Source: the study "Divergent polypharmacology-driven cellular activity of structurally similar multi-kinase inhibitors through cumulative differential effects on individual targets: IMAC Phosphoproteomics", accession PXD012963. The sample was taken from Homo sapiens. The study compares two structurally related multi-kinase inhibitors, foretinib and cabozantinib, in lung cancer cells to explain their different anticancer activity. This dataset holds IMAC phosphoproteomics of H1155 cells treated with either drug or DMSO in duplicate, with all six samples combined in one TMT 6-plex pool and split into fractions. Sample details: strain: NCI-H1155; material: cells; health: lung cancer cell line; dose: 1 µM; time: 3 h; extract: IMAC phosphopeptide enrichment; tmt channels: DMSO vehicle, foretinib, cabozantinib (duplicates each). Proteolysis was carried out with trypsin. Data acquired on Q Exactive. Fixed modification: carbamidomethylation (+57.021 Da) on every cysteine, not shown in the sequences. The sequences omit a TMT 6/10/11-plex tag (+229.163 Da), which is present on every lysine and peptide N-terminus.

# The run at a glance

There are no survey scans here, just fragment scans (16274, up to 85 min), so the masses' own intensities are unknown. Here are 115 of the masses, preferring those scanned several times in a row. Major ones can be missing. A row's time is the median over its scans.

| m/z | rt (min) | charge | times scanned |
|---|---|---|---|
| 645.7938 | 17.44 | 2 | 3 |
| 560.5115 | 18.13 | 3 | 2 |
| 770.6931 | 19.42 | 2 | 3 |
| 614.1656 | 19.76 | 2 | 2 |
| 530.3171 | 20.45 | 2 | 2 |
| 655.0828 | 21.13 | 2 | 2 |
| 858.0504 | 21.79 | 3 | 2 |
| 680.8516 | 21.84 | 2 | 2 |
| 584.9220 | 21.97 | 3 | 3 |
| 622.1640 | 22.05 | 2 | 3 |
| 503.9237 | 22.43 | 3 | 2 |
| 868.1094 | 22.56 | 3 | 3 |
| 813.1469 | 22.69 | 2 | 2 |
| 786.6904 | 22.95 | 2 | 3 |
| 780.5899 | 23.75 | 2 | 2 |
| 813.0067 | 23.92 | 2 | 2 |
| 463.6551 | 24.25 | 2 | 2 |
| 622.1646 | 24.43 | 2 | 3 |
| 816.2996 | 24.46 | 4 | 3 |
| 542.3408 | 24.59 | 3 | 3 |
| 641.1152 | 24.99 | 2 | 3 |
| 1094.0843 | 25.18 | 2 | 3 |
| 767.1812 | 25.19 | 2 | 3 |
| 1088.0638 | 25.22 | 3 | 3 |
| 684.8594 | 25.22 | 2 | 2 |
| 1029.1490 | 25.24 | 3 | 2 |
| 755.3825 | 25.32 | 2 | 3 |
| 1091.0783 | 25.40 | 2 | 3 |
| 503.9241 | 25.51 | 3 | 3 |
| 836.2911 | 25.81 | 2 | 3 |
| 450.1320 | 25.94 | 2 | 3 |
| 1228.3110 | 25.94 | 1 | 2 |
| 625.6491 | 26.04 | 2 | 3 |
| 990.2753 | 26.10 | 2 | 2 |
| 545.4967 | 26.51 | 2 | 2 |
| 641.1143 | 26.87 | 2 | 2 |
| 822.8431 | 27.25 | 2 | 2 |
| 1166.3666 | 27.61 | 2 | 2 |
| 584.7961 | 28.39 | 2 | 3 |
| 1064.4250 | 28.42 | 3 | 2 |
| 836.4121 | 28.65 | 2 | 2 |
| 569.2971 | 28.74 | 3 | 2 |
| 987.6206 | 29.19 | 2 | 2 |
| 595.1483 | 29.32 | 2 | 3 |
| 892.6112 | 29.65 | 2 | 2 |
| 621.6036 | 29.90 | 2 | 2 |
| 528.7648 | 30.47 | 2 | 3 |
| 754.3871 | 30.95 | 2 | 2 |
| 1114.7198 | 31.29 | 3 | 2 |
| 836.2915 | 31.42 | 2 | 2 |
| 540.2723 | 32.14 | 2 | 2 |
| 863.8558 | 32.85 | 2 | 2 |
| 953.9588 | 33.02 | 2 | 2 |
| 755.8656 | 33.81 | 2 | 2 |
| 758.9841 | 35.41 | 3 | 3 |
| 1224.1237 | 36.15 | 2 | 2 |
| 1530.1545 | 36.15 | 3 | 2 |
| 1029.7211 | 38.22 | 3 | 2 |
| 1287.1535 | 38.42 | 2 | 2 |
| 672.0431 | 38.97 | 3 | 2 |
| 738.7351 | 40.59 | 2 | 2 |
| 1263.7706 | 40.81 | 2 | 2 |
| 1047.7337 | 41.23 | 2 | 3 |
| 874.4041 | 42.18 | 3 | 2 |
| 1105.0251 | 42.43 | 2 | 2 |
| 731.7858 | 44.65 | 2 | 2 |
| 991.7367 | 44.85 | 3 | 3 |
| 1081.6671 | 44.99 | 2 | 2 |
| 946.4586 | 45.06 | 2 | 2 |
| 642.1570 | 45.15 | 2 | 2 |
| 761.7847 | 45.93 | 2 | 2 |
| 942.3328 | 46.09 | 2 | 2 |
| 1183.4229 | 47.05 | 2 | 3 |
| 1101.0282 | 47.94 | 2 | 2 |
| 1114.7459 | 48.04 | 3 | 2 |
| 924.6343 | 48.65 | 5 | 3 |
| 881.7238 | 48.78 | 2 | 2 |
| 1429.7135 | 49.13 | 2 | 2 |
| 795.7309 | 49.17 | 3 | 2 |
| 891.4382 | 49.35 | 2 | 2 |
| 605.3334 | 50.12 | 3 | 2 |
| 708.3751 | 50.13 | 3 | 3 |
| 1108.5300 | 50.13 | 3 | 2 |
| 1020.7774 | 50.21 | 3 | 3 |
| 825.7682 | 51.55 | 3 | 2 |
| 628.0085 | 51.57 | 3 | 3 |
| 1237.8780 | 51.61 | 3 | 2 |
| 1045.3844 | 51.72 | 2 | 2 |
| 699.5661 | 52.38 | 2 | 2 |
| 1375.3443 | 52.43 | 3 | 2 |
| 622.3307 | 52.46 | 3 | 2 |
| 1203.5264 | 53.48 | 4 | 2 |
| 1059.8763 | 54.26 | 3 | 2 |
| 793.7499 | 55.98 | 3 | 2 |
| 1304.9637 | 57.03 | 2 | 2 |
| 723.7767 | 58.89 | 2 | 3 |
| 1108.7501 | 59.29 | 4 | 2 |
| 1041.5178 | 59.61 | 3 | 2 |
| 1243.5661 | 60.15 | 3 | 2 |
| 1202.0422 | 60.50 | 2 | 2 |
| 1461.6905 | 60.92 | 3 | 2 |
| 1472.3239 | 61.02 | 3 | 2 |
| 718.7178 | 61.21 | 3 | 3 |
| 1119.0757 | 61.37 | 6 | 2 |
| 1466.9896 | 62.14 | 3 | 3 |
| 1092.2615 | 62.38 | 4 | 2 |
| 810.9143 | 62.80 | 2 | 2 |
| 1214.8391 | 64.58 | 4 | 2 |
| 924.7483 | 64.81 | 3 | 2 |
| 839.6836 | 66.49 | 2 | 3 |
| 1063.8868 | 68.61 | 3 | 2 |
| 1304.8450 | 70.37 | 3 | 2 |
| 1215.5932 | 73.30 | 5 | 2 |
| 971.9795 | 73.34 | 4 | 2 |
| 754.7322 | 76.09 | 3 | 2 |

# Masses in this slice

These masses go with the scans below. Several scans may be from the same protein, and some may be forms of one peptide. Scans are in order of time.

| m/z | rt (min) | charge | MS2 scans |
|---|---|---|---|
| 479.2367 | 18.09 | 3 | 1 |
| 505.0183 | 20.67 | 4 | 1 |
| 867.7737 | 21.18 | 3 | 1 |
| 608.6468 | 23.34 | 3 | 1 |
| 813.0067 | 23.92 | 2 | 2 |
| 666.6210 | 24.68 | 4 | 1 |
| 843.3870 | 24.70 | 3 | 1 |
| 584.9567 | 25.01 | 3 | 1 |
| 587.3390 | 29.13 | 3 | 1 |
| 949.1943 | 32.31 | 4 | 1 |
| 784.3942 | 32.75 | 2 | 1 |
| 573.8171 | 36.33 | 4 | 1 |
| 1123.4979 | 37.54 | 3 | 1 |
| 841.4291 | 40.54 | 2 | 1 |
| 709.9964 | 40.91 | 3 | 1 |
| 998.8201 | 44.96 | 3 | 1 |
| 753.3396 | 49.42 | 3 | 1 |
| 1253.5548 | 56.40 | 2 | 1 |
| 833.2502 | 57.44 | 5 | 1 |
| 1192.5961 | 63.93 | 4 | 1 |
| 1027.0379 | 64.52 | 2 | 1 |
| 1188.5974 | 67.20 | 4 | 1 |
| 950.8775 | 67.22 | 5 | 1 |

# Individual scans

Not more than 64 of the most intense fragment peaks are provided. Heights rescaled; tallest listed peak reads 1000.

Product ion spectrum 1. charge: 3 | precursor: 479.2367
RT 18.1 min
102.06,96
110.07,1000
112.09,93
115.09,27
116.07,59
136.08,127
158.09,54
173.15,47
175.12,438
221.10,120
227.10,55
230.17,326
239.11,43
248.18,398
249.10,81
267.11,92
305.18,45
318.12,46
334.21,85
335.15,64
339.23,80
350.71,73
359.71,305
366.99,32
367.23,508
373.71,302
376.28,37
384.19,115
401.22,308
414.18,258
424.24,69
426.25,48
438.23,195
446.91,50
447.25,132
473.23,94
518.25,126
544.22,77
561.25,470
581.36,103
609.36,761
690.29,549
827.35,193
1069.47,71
Best hit: HLEHECPER, 0.99
Source protein: TNF receptor-associated factor 2 (TRAF2, Q12933)
Annotated peaks: 110.07 -> imm(H), 609.36 -> b3, 690.29 -> y5, 367.23 -> b1, 561.25 -> y4, 175.12 -> y1, 230.17 -> whole tag, 401.22 -> y3, 373.71 -> b4++, 414.18 -> y6++, 438.23 -> b5++, 827.35 -> y6, 518.25 -> b6++, 384.19 -> y3-NH3, 581.36 -> a3, 102.06 -> imm(E), 473.23 -> precursor-H2O+++, 112.09 -> imm(R-NH3), 267.11 -> internal-EH, 249.10 -> internal-EH-H2O, 339.23 -> a1, 544.22 -> y4-NH3, 1069.47 -> y8, 227.10 -> internal-PE, 158.09 -> y1-NH3, 305.18 -> b3++, 239.11 -> internal-EH-CO

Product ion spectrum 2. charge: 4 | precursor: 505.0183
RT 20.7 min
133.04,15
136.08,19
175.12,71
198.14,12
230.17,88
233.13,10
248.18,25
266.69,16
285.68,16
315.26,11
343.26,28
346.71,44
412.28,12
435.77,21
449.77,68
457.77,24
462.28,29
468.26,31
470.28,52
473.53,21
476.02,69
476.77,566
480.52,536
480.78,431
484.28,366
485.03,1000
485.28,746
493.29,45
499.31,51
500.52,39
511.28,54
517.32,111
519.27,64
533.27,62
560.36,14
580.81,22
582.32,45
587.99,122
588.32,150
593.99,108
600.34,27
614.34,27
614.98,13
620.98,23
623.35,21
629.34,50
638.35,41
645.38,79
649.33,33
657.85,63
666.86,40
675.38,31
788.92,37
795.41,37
Best hit: LSSAGPRS(+79.97)PYCKR, 0.99
Source protein: ATPase family AAA domain-containing protein 2 (ATAD2, Q6PL18)
Annotated peaks: 476.77 -> y5++, 480.52 -> precursor-H3PO4++++, 480.78 -> precursor-H3PO4++++ iso1, 484.28 -> b8-H3PO4++, 517.32 -> b3, 230.17 -> whole tag, 645.38 -> b5, 175.12 -> y1, 449.77 -> b7++, 533.27 -> b8++, 511.28 -> y6-H3PO4++, 499.31 -> b3-H2O, 346.71 -> y3++, 500.52 -> precursor-H2O++++, 788.92 -> y12-H3PO4++, 675.38 -> y3-NH3, 468.26 -> y5-NH3++, 343.26 -> b1, 614.34 -> b10-H3PO4++, 136.08 -> imm(Y), 266.69 -> y2++, 133.04 -> imm(C(cam)), 614.98 -> b12+++, 412.28 -> b2-H2O, 315.26 -> a1

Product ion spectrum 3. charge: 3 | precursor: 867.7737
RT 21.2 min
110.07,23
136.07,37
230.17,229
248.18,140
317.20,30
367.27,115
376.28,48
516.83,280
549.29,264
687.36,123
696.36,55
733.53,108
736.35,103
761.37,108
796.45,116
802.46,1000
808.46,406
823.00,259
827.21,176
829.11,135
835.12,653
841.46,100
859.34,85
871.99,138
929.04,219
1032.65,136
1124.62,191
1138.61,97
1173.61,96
Best hit: SYS(+79.97)PDGKES(+79.97)PSDKK, 0.90
Source protein: Matrin-3 (MATR3, P43243)
Annotated peaks: 835.12 -> precursor-H3PO4+++, 516.83 -> y5++, 549.29 -> b3-H3PO4, 823.00 -> y9-H3PO4++, 230.17 -> whole tag, 929.04 -> y11-H3PO4++, 871.99 -> y9++, 1032.65 -> y5, 367.27 -> y2++, 733.53 -> y2, 761.37 -> b5-H3PO4, 736.35 -> b9-H3PO4++, 859.34 -> b5, 376.28 -> y1, 317.20 -> b1

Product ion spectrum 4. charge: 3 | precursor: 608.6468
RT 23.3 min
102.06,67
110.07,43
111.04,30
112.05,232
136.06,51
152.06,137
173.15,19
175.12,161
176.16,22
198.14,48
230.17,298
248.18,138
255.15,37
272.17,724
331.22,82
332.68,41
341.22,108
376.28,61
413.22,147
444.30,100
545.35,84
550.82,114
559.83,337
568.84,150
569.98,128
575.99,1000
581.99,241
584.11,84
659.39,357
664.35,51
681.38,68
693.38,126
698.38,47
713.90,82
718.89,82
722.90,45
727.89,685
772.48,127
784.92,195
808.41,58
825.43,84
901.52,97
Best hit: TITNLEGSPSRS(+79.97)PR, 0.95
Source protein: ERC protein 2 (ERC2, O15083)
Annotated peaks: 575.99 -> precursor-H3PO4+++, 272.17 -> y2, 727.89 -> b12-H3PO4++, 659.39 -> b4, 230.17 -> whole tag, 175.12 -> y1, 413.22 -> y8-H3PO4++, 772.48 -> b5, 693.38 -> b11++, 444.30 -> b2, 901.52 -> b6, 545.35 -> b3, 825.43 -> y8-H3PO4, 331.22 -> b1, 681.38 -> y6-H3PO4, 102.06 -> imm(E), 698.38 -> y13-H3PO4++, 255.15 -> y2-NH3

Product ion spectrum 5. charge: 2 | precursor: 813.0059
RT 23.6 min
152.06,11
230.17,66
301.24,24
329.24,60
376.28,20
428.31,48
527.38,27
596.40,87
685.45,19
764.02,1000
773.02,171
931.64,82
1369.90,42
Best hit: VVVS(+79.97)PTKK, 0.99
Source protein: Nucleolin (NCL, P19338)
Annotated peaks: 764.02 -> precursor-H3PO4++, 596.40 -> b4-H3PO4, 931.64 -> y4, 230.17 -> whole tag, 329.24 -> b1, 428.31 -> b2, 527.38 -> b3, 301.24 -> a1, 376.28 -> y1

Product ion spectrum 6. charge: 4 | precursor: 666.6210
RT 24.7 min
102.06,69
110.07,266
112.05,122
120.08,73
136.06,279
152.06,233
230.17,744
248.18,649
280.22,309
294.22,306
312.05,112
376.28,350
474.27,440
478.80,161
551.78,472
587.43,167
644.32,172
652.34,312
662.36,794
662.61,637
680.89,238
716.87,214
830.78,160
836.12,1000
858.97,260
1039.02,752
Best hit: KPGQSFQEQVEHYRDK, 0.90
Source protein: U2 snRNP-associated SURP motif-containing protein (U2SURP, O15042)
Annotated peaks: 662.36 -> precursor-NH3++++, 1039.02 -> y15++, 230.17 -> whole tag, 662.61 -> precursor-NH3++++ iso1, 474.27 -> y5++, 376.28 -> y1, 294.22 -> b1++, 110.07 -> imm(H), 858.97 -> b11++, 680.89 -> b8++, 716.87 -> y9++, 587.43 -> b1, 478.80 -> b5++, 120.08 -> imm(F), 102.06 -> imm(E)

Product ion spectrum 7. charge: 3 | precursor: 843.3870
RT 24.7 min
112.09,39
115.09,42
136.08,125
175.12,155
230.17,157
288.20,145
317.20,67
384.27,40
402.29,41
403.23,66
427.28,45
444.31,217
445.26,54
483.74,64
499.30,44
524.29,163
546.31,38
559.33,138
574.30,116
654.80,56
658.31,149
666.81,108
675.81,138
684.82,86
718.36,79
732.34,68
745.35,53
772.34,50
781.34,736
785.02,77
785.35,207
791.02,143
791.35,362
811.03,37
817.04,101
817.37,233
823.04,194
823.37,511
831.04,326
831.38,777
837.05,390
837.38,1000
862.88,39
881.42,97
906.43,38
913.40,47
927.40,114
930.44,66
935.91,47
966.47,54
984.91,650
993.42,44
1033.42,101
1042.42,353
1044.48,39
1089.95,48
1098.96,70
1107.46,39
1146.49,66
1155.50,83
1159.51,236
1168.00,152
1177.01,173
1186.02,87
Best hit: SQESGYYDRMDYEDDRLR with an M+1 precursor, 0.99
Source protein: Matrin-3 (MATR3, P43243)
Annotated peaks: 837.38 -> precursor-NH3+++, 781.34 -> b11++, 984.91 -> b14++, 837.05 -> precursor-H2O+++, 1042.42 -> b15++, 1159.51 -> b8, 444.31 -> y3, 1177.01 -> b17++, 230.17 -> whole tag, 175.12 -> y1, 658.31 -> b9++, 288.20 -> y2, 675.81 -> y10-H2O++, 559.33 -> y4, 136.08 -> imm(Y), 574.30 -> b3, 927.40 -> b13++, 1033.42 -> b15-H2O++, 881.42 -> b6, 684.82 -> y10++, 718.36 -> b5, 317.20 -> b1, 483.74 -> y7++, 445.26 -> b2, 966.47 -> y7, 772.34 -> b11-H2O++, 427.28 -> y3-NH3, 112.09 -> imm(R-NH3), 1044.48 -> b7, 862.88 -> b12++, 546.31 -> a3

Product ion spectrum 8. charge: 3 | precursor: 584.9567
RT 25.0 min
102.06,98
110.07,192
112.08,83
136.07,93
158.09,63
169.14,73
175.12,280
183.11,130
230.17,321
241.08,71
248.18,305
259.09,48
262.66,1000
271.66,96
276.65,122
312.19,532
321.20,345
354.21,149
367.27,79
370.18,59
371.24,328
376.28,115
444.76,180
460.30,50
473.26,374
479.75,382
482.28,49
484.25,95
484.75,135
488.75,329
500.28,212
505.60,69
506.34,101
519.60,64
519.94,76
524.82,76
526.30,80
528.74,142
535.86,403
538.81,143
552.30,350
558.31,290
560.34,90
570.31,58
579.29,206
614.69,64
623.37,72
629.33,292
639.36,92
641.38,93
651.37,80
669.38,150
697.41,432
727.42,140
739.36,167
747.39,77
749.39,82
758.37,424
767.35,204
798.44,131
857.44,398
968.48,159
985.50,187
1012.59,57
Best hit: SSS(+79.97)PVQVEEEPVR with an M+1 precursor, 0.70 / SS(+79.97)SPVQVEEEPVR with an M+1 precursor, 0.20 / S(+79.97)SSPVQVEEEPVR with an M+1 precursor, 0.05
These differ only in where the modification sits.
Source protein: Phosphatase and actin regulator 4 (PHACTR4, Q8IZ21)
Annotated peaks under the best match: 758.37 -> y6, 857.44 -> y7, 473.26 -> b3-H3PO4, 371.24 -> y3, 230.17 -> whole tag, 629.33 -> y5, 175.12 -> y1, 500.28 -> y4, 767.35 -> b5, 985.50 -> y8, 739.36 -> a5, 968.48 -> y8-NH3, 669.38 -> b5-H3PO4, 354.21 -> y3-NH3, 484.75 -> y8-H2O++ iso1, 102.06 -> imm(E), 484.25 -> y8-H2O++, 158.09 -> y1-NH3, 570.31 -> b4-H3PO4, 482.28 -> y4-H2O

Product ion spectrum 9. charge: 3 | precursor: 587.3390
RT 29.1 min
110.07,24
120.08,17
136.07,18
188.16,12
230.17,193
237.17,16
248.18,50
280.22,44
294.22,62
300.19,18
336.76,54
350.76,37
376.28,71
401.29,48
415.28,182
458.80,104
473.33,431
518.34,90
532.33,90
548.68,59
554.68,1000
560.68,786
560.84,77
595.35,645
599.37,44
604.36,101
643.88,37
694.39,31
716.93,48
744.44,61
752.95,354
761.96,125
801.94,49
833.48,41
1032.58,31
Best hit: KIESFGS(+79.97)PK, 0.99
Source protein: E3 SUMO-protein ligase RanBP2 (RANBP2, P49792)
Annotated peaks: 554.68 -> precursor-H3PO4+++, 595.35 -> b7-H3PO4++, 473.33 -> y2, 230.17 -> whole tag, 415.28 -> b3++, 458.80 -> b4++, 532.33 -> b5++, 560.84 -> b6++, 376.28 -> y1, 294.22 -> b1++, 599.37 -> y4-H3PO4, 833.48 -> y6-H3PO4, 643.88 -> b8-H3PO4++, 350.76 -> b2++, 300.19 -> y4-H3PO4++, 120.08 -> imm(F), 237.17 -> y2++

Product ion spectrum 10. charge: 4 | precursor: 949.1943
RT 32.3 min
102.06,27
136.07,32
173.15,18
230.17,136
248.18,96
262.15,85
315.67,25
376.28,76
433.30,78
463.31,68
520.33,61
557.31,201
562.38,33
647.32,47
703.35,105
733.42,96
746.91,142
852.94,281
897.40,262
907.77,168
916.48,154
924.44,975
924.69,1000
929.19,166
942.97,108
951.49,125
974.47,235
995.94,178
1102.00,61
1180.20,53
Best hit: TAEGDVGDYRCPQDQS(+79.97)PDRVGTEMEQVSK with an M+1 precursor, 0.90
Source protein: GDNF-inducible zinc finger protein 1 (GZF1, Q9H116)
Annotated peaks: 924.69 -> precursor-H3PO4++++ iso1, 924.44 -> precursor-H3PO4++++, 852.94 -> y13++, 897.40 -> b14++, 974.47 -> b8, 995.94 -> b16-H3PO4++, 746.91 -> y11++, 230.17 -> whole tag, 951.49 -> y15-H3PO4++, 703.35 -> b5, 376.28 -> y1, 463.31 -> y2, 647.32 -> b10++, 562.38 -> y3, 102.06 -> imm(E)

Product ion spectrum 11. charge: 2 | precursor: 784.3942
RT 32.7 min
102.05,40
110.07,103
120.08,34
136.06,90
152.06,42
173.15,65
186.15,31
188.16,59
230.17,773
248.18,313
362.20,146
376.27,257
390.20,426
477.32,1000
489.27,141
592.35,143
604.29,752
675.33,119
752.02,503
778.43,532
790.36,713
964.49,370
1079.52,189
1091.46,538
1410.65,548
Best hit: CVDADWDTK, 0.99
Source protein: Eukaryotic translation initiation factor 3 subunit I (EIF3I, Q13347)
Annotated peaks: 477.32 -> y2, 230.17 -> whole tag, 604.29 -> b3, 790.36 -> b5, 1091.46 -> b7, 778.43 -> y4, 390.20 -> b1, 964.49 -> y6, 376.27 -> y1, 1079.52 -> y7, 362.20 -> a1, 592.35 -> y3, 489.27 -> b2, 675.33 -> b4

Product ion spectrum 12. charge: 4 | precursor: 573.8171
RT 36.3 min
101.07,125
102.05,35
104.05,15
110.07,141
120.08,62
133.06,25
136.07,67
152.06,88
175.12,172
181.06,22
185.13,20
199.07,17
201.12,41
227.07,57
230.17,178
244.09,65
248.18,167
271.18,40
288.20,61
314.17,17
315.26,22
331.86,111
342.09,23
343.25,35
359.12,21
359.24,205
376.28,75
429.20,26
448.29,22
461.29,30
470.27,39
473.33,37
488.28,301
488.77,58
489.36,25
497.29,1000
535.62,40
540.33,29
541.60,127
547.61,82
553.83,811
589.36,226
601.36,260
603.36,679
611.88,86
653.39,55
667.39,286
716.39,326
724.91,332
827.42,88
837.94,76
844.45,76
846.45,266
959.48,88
Best hit: IHLREDLVQDQDLEAIR, 0.99
Source protein: Protein zer-1 homolog (ZER1, Q7Z7L7)
Annotated peaks: 497.29 -> b6++, 553.83 -> b7++, 603.36 -> b8++, 724.91 -> b10++, 716.39 -> y6, 488.28 -> y4, 667.39 -> b9++, 846.45 -> b12++, 601.36 -> y5, 359.24 -> y3, 230.17 -> whole tag, 175.12 -> y1, 110.07 -> imm(H), 101.07 -> imm(Q), 331.86 -> b6+++, 959.48 -> y8, 827.42 -> y7-NH3, 837.94 -> b12-NH3++, 844.45 -> y7, 244.09 -> internal-QD, 288.20 -> y2, 488.77 -> b6-NH3++, 271.18 -> y2-NH3, 470.27 -> y4-H2O, 102.05 -> imm(E), 343.25 -> b1, 429.20 -> internal-DLEA, 315.26 -> a1, 359.12 -> internal-DQD, 185.13 -> internal-AI, 314.17 -> internal-LEA

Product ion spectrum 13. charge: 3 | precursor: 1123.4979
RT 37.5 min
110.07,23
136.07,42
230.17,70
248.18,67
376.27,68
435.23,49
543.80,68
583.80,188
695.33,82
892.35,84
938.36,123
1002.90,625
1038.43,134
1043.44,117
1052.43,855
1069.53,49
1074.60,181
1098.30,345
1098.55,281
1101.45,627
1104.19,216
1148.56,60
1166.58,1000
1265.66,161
Best hit: RSSTS(+79.97)GDTEEEEEEEVVPFSSDEQK, 0.20 / RS(+79.97)STSGDTEEEEEEEVVPFSSDEQK, 0.20 / RSS(+79.97)TSGDTEEEEEEEVVPFSSDEQK, 0.20 / RSSTSGDT(+79.97)EEEEEEEVVPFSSDEQK, 0.15
These differ only in where the modification sits.
Source protein: Zinc finger protein 185 (ZNF185, O15231), if the peptide is right
Annotated peaks under the best match: 1166.58 -> y8, 1052.43 -> b16++, 1002.90 -> b15++, 583.80 -> y8++, 1265.66 -> y9, 938.36 -> b14++, 1043.44 -> b16-H2O++, 230.17 -> whole tag, 376.27 -> y1, 1148.56 -> y8-H2O, 1069.53 -> y7

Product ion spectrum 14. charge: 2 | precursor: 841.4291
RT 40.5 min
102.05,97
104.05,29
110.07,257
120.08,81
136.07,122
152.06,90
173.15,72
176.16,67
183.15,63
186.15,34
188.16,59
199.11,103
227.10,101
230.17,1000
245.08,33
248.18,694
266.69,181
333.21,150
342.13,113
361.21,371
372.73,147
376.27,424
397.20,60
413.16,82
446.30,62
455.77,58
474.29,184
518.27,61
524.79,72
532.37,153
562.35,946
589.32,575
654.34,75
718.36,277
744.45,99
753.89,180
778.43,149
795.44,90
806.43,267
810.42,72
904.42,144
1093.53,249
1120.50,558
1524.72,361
Best hit: MIDEGETDWK, 0.99
Source protein: Inorganic pyrophosphatase (PPA1, Q15181)
Annotated peaks: 230.17 -> whole tag, 562.35 -> y2, 589.32 -> b3, 1120.50 -> b8, 376.27 -> y1, 361.21 -> b1, 718.36 -> b4, 1093.53 -> y7, 474.29 -> b2, 333.21 -> a1, 778.43 -> y4, 904.42 -> b6, 102.05 -> imm(E), 446.30 -> a2, 245.08 -> internal-DE, 104.05 -> imm(M)

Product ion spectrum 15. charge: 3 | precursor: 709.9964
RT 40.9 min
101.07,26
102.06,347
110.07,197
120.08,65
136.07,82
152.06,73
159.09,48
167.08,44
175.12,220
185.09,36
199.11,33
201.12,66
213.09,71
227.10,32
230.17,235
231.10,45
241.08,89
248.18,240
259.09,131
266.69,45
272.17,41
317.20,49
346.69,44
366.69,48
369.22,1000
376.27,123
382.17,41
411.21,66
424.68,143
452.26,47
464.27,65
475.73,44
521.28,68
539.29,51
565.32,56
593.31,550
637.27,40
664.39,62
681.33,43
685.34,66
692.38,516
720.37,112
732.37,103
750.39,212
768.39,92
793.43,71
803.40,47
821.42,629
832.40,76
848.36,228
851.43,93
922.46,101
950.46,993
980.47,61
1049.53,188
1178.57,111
Best hit: SFEVEEVETPNST(+79.97)PPR with an M+1 precursor, 0.90 / SFEVEEVETPNS(+79.97)TPPR with an M+1 precursor, 0.10
These differ only in where the modification sits.
Source protein: Septin-9 (SEPTIN9, Q9UHD8)
Annotated peaks under the best match: 369.22 -> y3, 950.46 -> b6, 821.42 -> b5, 593.31 -> b3, 692.38 -> b4, 102.06 -> imm(E), 230.17 -> whole tag, 848.36 -> y7, 175.12 -> y1, 750.39 -> y7-H3PO4, 1049.53 -> b7, 424.68 -> y7++, 259.09 -> internal-EE, 1178.57 -> b8, 922.46 -> a6, 851.43 -> y8-H3PO4, 241.08 -> internal-EE-H2O, 213.09 -> internal-ET-H2O, 793.43 -> a5, 120.08 -> imm(F), 464.27 -> b2, 980.47 -> y9-H3PO4, 565.32 -> a3, 539.29 -> y5-H3PO4, 317.20 -> b1, 452.26 -> y4-H3PO4, 231.10 -> internal-ET, 272.17 -> y2, 637.27 -> y5, 199.11 -> internal-TP

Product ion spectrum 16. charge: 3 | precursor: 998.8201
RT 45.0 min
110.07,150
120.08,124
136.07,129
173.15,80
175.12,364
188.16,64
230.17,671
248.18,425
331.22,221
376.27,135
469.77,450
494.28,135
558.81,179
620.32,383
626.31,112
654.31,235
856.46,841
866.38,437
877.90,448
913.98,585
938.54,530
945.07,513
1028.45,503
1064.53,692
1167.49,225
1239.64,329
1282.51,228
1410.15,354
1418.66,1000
Best hit: TYCPDWDDKDWDYGKWR with an M+1 precursor, 0.99
Source protein: Dual specificity protein kinase CLK1 (CLK1, P49759)
Annotated peaks: 856.46 -> y9++, 1064.53 -> y12++, 230.17 -> whole tag, 913.98 -> y10++, 938.54 -> y5, 1028.45 -> b12++, 469.77 -> y5++, 877.90 -> b10++, 866.38 -> b5, 620.32 -> y7++, 175.12 -> y1, 1239.64 -> y7, 654.31 -> b3, 1282.51 -> b8, 1167.49 -> b7, 331.22 -> b1, 494.28 -> b2, 626.31 -> a3

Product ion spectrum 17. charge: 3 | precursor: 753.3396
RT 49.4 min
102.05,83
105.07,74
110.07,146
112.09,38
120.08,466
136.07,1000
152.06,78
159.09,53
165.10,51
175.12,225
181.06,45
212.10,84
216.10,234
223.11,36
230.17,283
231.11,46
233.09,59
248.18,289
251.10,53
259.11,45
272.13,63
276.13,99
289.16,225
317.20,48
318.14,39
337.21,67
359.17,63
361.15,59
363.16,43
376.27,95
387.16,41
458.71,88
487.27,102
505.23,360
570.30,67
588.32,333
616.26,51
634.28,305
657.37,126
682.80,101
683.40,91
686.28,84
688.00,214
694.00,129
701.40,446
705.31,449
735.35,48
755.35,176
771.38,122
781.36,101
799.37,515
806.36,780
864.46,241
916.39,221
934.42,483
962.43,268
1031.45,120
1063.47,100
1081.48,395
Best hit: STS(+79.97)TLYSQFQTAESENR, 0.60 / ST(+79.97)STLYSQFQTAESENR, 0.35
These differ only in where the modification sits.
Source protein: Myotubularin-related protein 5 (SBF1, O95248)
Annotated peaks under the best match: 136.07 -> imm(Y), 806.36 -> y7, 799.37 -> b5, 934.42 -> y8, 120.08 -> imm(F), 705.31 -> y6, 701.40 -> b5-H3PO4, 1081.48 -> y9, 505.23 -> y4, 588.32 -> b4-H3PO4, 634.28 -> y5, 230.17 -> whole tag, 962.43 -> b6, 864.46 -> b6-H3PO4, 216.10 -> internal-SQ, 289.16 -> y2, 175.12 -> y1, 771.38 -> a5, 1031.45 -> b7-H2O, 487.27 -> b3-H3PO4, 781.36 -> b5-H2O, 1063.47 -> y9-H2O, 276.13 -> internal-QF, 458.71 -> y8-H2O++, 686.28 -> b4, 102.05 -> imm(E), 272.13 -> y2-NH3, 233.09 -> internal-YS-H2O, 251.10 -> internal-YS, 616.26 -> y5-H2O, 317.20 -> b1, 363.16 -> internal-SQF, 112.09 -> imm(R-NH3), 223.11 -> internal-YS-CO

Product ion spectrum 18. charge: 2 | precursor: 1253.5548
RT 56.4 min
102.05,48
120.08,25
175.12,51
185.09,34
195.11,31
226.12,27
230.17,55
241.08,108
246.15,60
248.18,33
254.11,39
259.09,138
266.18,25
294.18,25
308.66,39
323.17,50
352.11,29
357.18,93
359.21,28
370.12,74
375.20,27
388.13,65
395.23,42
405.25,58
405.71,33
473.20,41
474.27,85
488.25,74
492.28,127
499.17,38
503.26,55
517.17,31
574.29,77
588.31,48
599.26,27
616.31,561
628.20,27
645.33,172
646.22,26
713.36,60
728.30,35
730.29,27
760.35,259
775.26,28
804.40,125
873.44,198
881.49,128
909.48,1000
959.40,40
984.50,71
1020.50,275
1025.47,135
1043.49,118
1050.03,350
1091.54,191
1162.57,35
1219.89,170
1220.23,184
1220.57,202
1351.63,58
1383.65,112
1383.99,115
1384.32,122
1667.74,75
Best hit: M(+15.99)PPYDEQT(+79.97)QAFIDAAQEAR, 0.70 / M(+15.99)PPY(+79.97)DEQTQAFIDAAQEAR, 0.30
These differ only in where the modification sits.
Source protein: Glucosidase 2 subunit beta (PRKCSH, P14314)
Annotated peaks under the best match: 1020.50 -> y9, 760.35 -> y7, 873.44 -> y8, 1091.54 -> y10, 645.33 -> y6, 357.18 -> y3-H2O, 574.29 -> y5, 246.15 -> y2, 503.26 -> y4, 230.17 -> whole tag, 175.12 -> y1, 102.05 -> imm(E), 473.20 -> internal-PPYD, 959.40 -> y16-H2O++, 375.20 -> y3, 120.08 -> imm(F)

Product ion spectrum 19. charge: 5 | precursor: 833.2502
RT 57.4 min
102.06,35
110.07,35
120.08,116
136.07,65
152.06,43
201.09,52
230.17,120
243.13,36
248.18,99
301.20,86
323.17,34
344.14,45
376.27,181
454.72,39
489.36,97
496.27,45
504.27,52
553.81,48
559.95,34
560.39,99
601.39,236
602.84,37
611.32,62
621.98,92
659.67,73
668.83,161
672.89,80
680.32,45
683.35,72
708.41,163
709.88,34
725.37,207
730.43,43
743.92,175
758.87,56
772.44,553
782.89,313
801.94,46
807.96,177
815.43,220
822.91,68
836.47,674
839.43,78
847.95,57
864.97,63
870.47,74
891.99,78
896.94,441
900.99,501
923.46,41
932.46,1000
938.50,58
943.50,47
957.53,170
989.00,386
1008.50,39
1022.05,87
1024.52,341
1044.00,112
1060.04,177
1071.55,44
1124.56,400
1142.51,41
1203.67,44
Best hit: SEDSTKDDIDLDALAAEIEGAGAAKEQEPQK with an M+1 precursor, 0.99
Source protein: Eukaryotic translation initiation factor 5B (EIF5B, O60841)
Annotated peaks: 932.46 -> b13++, 836.47 -> y12++, 772.44 -> y10++, 900.99 -> y13++, 896.94 -> b12++, 1124.56 -> b17++, 989.00 -> b14++, 1024.52 -> b15++, 782.89 -> b10++, 601.39 -> y3, 725.37 -> b9++, 376.27 -> y1, 807.96 -> y11++, 1060.04 -> b16++, 957.53 -> y14++, 708.41 -> y8++, 668.83 -> b8++, 230.17 -> whole tag, 1022.05 -> y15++, 301.20 -> y3++, 672.89 -> y7++, 891.99 -> y13-H2O++, 839.43 -> b11++, 611.32 -> b7++, 201.09 -> internal-AE, 553.81 -> b6++, 344.14 -> internal-DDI, 730.43 -> y4, 923.46 -> b13-H2O++, 243.13 -> internal-EI, 102.06 -> imm(E)

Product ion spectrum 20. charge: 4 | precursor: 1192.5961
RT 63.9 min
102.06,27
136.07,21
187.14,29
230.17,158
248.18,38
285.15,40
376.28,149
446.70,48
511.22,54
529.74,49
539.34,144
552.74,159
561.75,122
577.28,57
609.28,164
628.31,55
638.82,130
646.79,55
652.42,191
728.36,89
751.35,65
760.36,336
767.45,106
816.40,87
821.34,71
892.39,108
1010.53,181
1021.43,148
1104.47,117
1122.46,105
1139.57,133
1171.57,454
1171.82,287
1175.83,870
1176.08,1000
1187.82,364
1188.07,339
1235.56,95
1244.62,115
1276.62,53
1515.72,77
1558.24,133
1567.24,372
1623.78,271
Best hit: M(+15.99)AEDEAETIGNLIEECGGLEKIEQLQNHENEDIYK with an M+2 precursor, 0.80
Source protein: Importin subunit alpha-3 (KPNA4, O00629), if the peptide is right
Annotated peaks: 1171.57 -> b9-CH4SO, 1187.82 -> precursor-NH3++++, 1188.07 -> precursor-NH3++++ iso1, 652.42 -> y3, 1010.53 -> y6, 230.17 -> whole tag, 376.28 -> y1, 1021.43 -> b7, 539.34 -> y2, 1139.57 -> y7, 638.82 -> y8++, 1104.47 -> b8-H2O, 892.39 -> b6, 767.45 -> y4, 1235.56 -> b9, 816.40 -> y11++, 821.34 -> b5, 751.35 -> y10-NH3++, 577.28 -> b3, 628.31 -> b4-CH4SO, 1276.62 -> y8, 285.15 -> internal-IGN, 102.06 -> imm(E)

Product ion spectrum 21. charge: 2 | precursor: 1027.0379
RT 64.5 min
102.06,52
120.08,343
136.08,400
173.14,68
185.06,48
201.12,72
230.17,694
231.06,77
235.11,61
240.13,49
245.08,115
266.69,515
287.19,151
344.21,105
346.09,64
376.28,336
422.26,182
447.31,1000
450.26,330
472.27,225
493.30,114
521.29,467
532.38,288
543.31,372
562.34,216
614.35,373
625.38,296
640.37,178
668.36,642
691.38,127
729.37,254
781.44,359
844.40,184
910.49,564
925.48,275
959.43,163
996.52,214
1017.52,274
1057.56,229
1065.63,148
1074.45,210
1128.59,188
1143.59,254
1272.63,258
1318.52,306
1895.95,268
Best hit: GYAFIEFASFEDAK, 0.99
Source protein: Nucleolin (NCL, P19338)
Annotated peaks: 447.31 -> y2, 230.17 -> whole tag, 668.36 -> b4, 910.49 -> b6, 521.29 -> b3, 136.08 -> imm(Y), 781.44 -> b5, 120.08 -> imm(F), 376.28 -> y1, 450.26 -> b2, 925.48 -> y6, 1272.63 -> y9, 1143.59 -> y8, 1057.56 -> b7, 562.34 -> y3, 996.52 -> y7, 1128.59 -> b8, 422.26 -> a2, 640.37 -> a4, 287.19 -> b1, 691.38 -> y4, 245.08 -> internal-ED, 493.30 -> a3, 235.11 -> internal-YA, 102.06 -> imm(E)

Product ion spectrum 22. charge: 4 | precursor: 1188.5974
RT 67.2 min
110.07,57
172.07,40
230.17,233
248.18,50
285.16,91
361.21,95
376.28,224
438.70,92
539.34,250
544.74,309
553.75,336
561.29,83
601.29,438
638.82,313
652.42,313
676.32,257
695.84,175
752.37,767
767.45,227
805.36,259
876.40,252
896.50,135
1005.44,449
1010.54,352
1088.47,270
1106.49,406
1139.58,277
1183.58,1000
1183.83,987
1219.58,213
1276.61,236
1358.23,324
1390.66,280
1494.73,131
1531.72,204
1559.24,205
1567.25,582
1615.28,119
Best hit: MAEDEAETIGNLIEECGGLEKIEQLQNHENEDIYK with an M+2 precursor, 0.90
Source protein: Importin subunit alpha-3 (KPNA4, O00629)
Annotated peaks: 1183.58 -> precursor-H2O++++, 1183.83 -> precursor-NH3++++, 1005.44 -> b7, 1106.49 -> b8, 1010.54 -> y6, 1358.23 -> y19++, 638.82 -> y8++, 652.42 -> y3, 1390.66 -> b11, 1139.58 -> y7, 1088.47 -> b8-H2O, 805.36 -> b5, 676.32 -> b4, 876.40 -> b6, 539.34 -> y2, 1276.61 -> b10, 230.17 -> whole tag, 767.45 -> y4, 376.28 -> y1, 1219.58 -> b9, 695.84 -> y9++, 896.50 -> y5, 361.21 -> b1, 285.16 -> internal-IGN, 561.29 -> b3, 110.07 -> imm(H), 172.07 -> internal-GN

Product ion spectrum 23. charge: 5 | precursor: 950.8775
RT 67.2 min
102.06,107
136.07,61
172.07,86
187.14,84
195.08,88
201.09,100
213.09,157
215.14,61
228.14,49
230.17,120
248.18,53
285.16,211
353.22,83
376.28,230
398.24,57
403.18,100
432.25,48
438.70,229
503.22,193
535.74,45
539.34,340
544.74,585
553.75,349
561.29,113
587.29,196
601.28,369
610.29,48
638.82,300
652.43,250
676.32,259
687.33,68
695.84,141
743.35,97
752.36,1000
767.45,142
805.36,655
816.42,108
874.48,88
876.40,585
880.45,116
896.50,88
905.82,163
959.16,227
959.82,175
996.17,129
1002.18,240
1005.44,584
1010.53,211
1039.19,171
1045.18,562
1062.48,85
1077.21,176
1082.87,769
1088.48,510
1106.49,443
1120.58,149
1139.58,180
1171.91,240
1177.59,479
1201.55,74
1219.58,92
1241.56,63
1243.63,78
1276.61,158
Best hit: MAEDEAETIGNLIEECGGLEKIEQLQNHENEDIYK with an M+1 precursor, 0.95
Source protein: Importin subunit alpha-3 (KPNA4, O00629)
Annotated peaks: 1082.87 -> y23+++, 805.36 -> b5, 876.40 -> b6, 1005.44 -> b7, 1045.18 -> y22+++, 1088.48 -> b8-H2O, 1177.59 -> y26+++, 1106.49 -> b8, 539.34 -> y2, 638.82 -> y8++, 676.32 -> b4, 652.43 -> y3, 1002.18 -> y21+++, 376.28 -> y1, 959.16 -> y20+++, 1010.53 -> y6, 285.16 -> internal-IGN, 1139.58 -> y7, 905.82 -> y19+++, 1276.61 -> b10, 1120.58 -> y24+++, 767.45 -> y4, 695.84 -> y9++, 230.17 -> whole tag, 880.45 -> y12++, 561.29 -> b3, 816.42 -> y11++, 102.06 -> imm(E), 201.09 -> internal-AE, 1219.58 -> b9, 896.50 -> y5, 172.07 -> internal-GN, 187.14 -> internal-TI-CO, 1201.55 -> b9-H2O, 687.33 -> y9-NH3++, 215.14 -> internal-TI, 398.24 -> internal-IGNL, 228.14 -> internal-NL, 432.25 -> b2

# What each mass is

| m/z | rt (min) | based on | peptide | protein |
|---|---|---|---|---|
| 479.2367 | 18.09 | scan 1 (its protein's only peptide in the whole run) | HLEHECPER | TRAF2 (rests on one peptide) |
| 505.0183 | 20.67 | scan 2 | LSSAGPRS(+79.97)PYCKR | ATAD2 |
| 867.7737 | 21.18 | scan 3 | SYS(+79.97)PDGKES(+79.97)PSDKK | MATR3 |
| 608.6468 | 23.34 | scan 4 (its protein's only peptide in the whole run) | TITNLEGSPSRS(+79.97)PR | ERC2 (rests on one peptide) |
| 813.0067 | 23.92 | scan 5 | VVVS(+79.97)PTKK | NCL |
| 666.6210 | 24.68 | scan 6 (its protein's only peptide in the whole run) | KPGQSFQEQVEHYRDK | U2SURP (rests on one peptide) |
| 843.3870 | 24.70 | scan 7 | SQESGYYDRMDYEDDRLR with an M+1 precursor | MATR3 |
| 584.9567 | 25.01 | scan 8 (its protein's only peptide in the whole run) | SSS(+79.97)PVQVEEEPVR with an M+1 precursor (site uncertain) | PHACTR4 (rests on one peptide) |
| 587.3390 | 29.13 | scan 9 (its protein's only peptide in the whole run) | KIESFGS(+79.97)PK | RANBP2 (rests on one peptide) |
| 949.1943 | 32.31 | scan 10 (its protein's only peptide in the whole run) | TAEGDVGDYRCPQDQS(+79.97)PDRVGTEMEQVSK with an M+1 precursor | GZF1 (rests on one peptide) |
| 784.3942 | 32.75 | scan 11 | CVDADWDTK | EIF3I |
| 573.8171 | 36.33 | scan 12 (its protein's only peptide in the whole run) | IHLREDLVQDQDLEAIR | ZER1 (rests on one peptide) |
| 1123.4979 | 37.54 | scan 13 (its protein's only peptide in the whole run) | RSSTS(+79.97)GDTEEEEEEEVVPFSSDEQK (only a guess) | ZNF185, if the peptide is right (rests on one peptide) |
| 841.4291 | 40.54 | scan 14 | MIDEGETDWK | PPA1 |
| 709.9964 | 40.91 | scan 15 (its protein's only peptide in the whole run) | SFEVEEVETPNST(+79.97)PPR with an M+1 precursor (site uncertain) | SEPTIN9 (rests on one peptide) |
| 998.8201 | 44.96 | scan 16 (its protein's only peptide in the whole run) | TYCPDWDDKDWDYGKWR with an M+1 precursor | CLK1 (rests on one peptide) |
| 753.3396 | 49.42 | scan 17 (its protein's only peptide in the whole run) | STS(+79.97)TLYSQFQTAESENR (site uncertain) | SBF1 (rests on one peptide) |
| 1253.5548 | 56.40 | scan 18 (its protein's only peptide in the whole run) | M(+15.99)PPYDEQT(+79.97)QAFIDAAQEAR (site uncertain) | PRKCSH (rests on one peptide) |
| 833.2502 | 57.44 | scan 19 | SEDSTKDDIDLDALAAEIEGAGAAKEQEPQK with an M+1 precursor | EIF5B |
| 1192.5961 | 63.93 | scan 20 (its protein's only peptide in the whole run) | M(+15.99)AEDEAETIGNLIEECGGLEKIEQLQNHENEDIYK with an M+2 precursor (uncertain) | KPNA4, if the peptide is right (rests on one peptide) |
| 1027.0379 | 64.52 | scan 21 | GYAFIEFASFEDAK | NCL |
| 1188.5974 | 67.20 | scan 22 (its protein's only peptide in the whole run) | MAEDEAETIGNLIEECGGLEKIEQLQNHENEDIYK with an M+2 precursor | KPNA4 (rests on one peptide) |
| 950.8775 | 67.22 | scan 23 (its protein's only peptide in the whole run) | MAEDEAETIGNLIEECGGLEKIEQLQNHENEDIYK with an M+1 precursor | KPNA4 (rests on one peptide) |

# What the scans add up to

- Scans 3 and 7: 2 peptides of Matrin-3 (MATR3, P43243). These scans cover residues 208-225 and 596-609 of its 847 residues.
- Scans 5 and 21: 2 peptides of Nucleolin (NCL, P19338). These scans cover residues 64-71 and 524-537 of its 710 residues.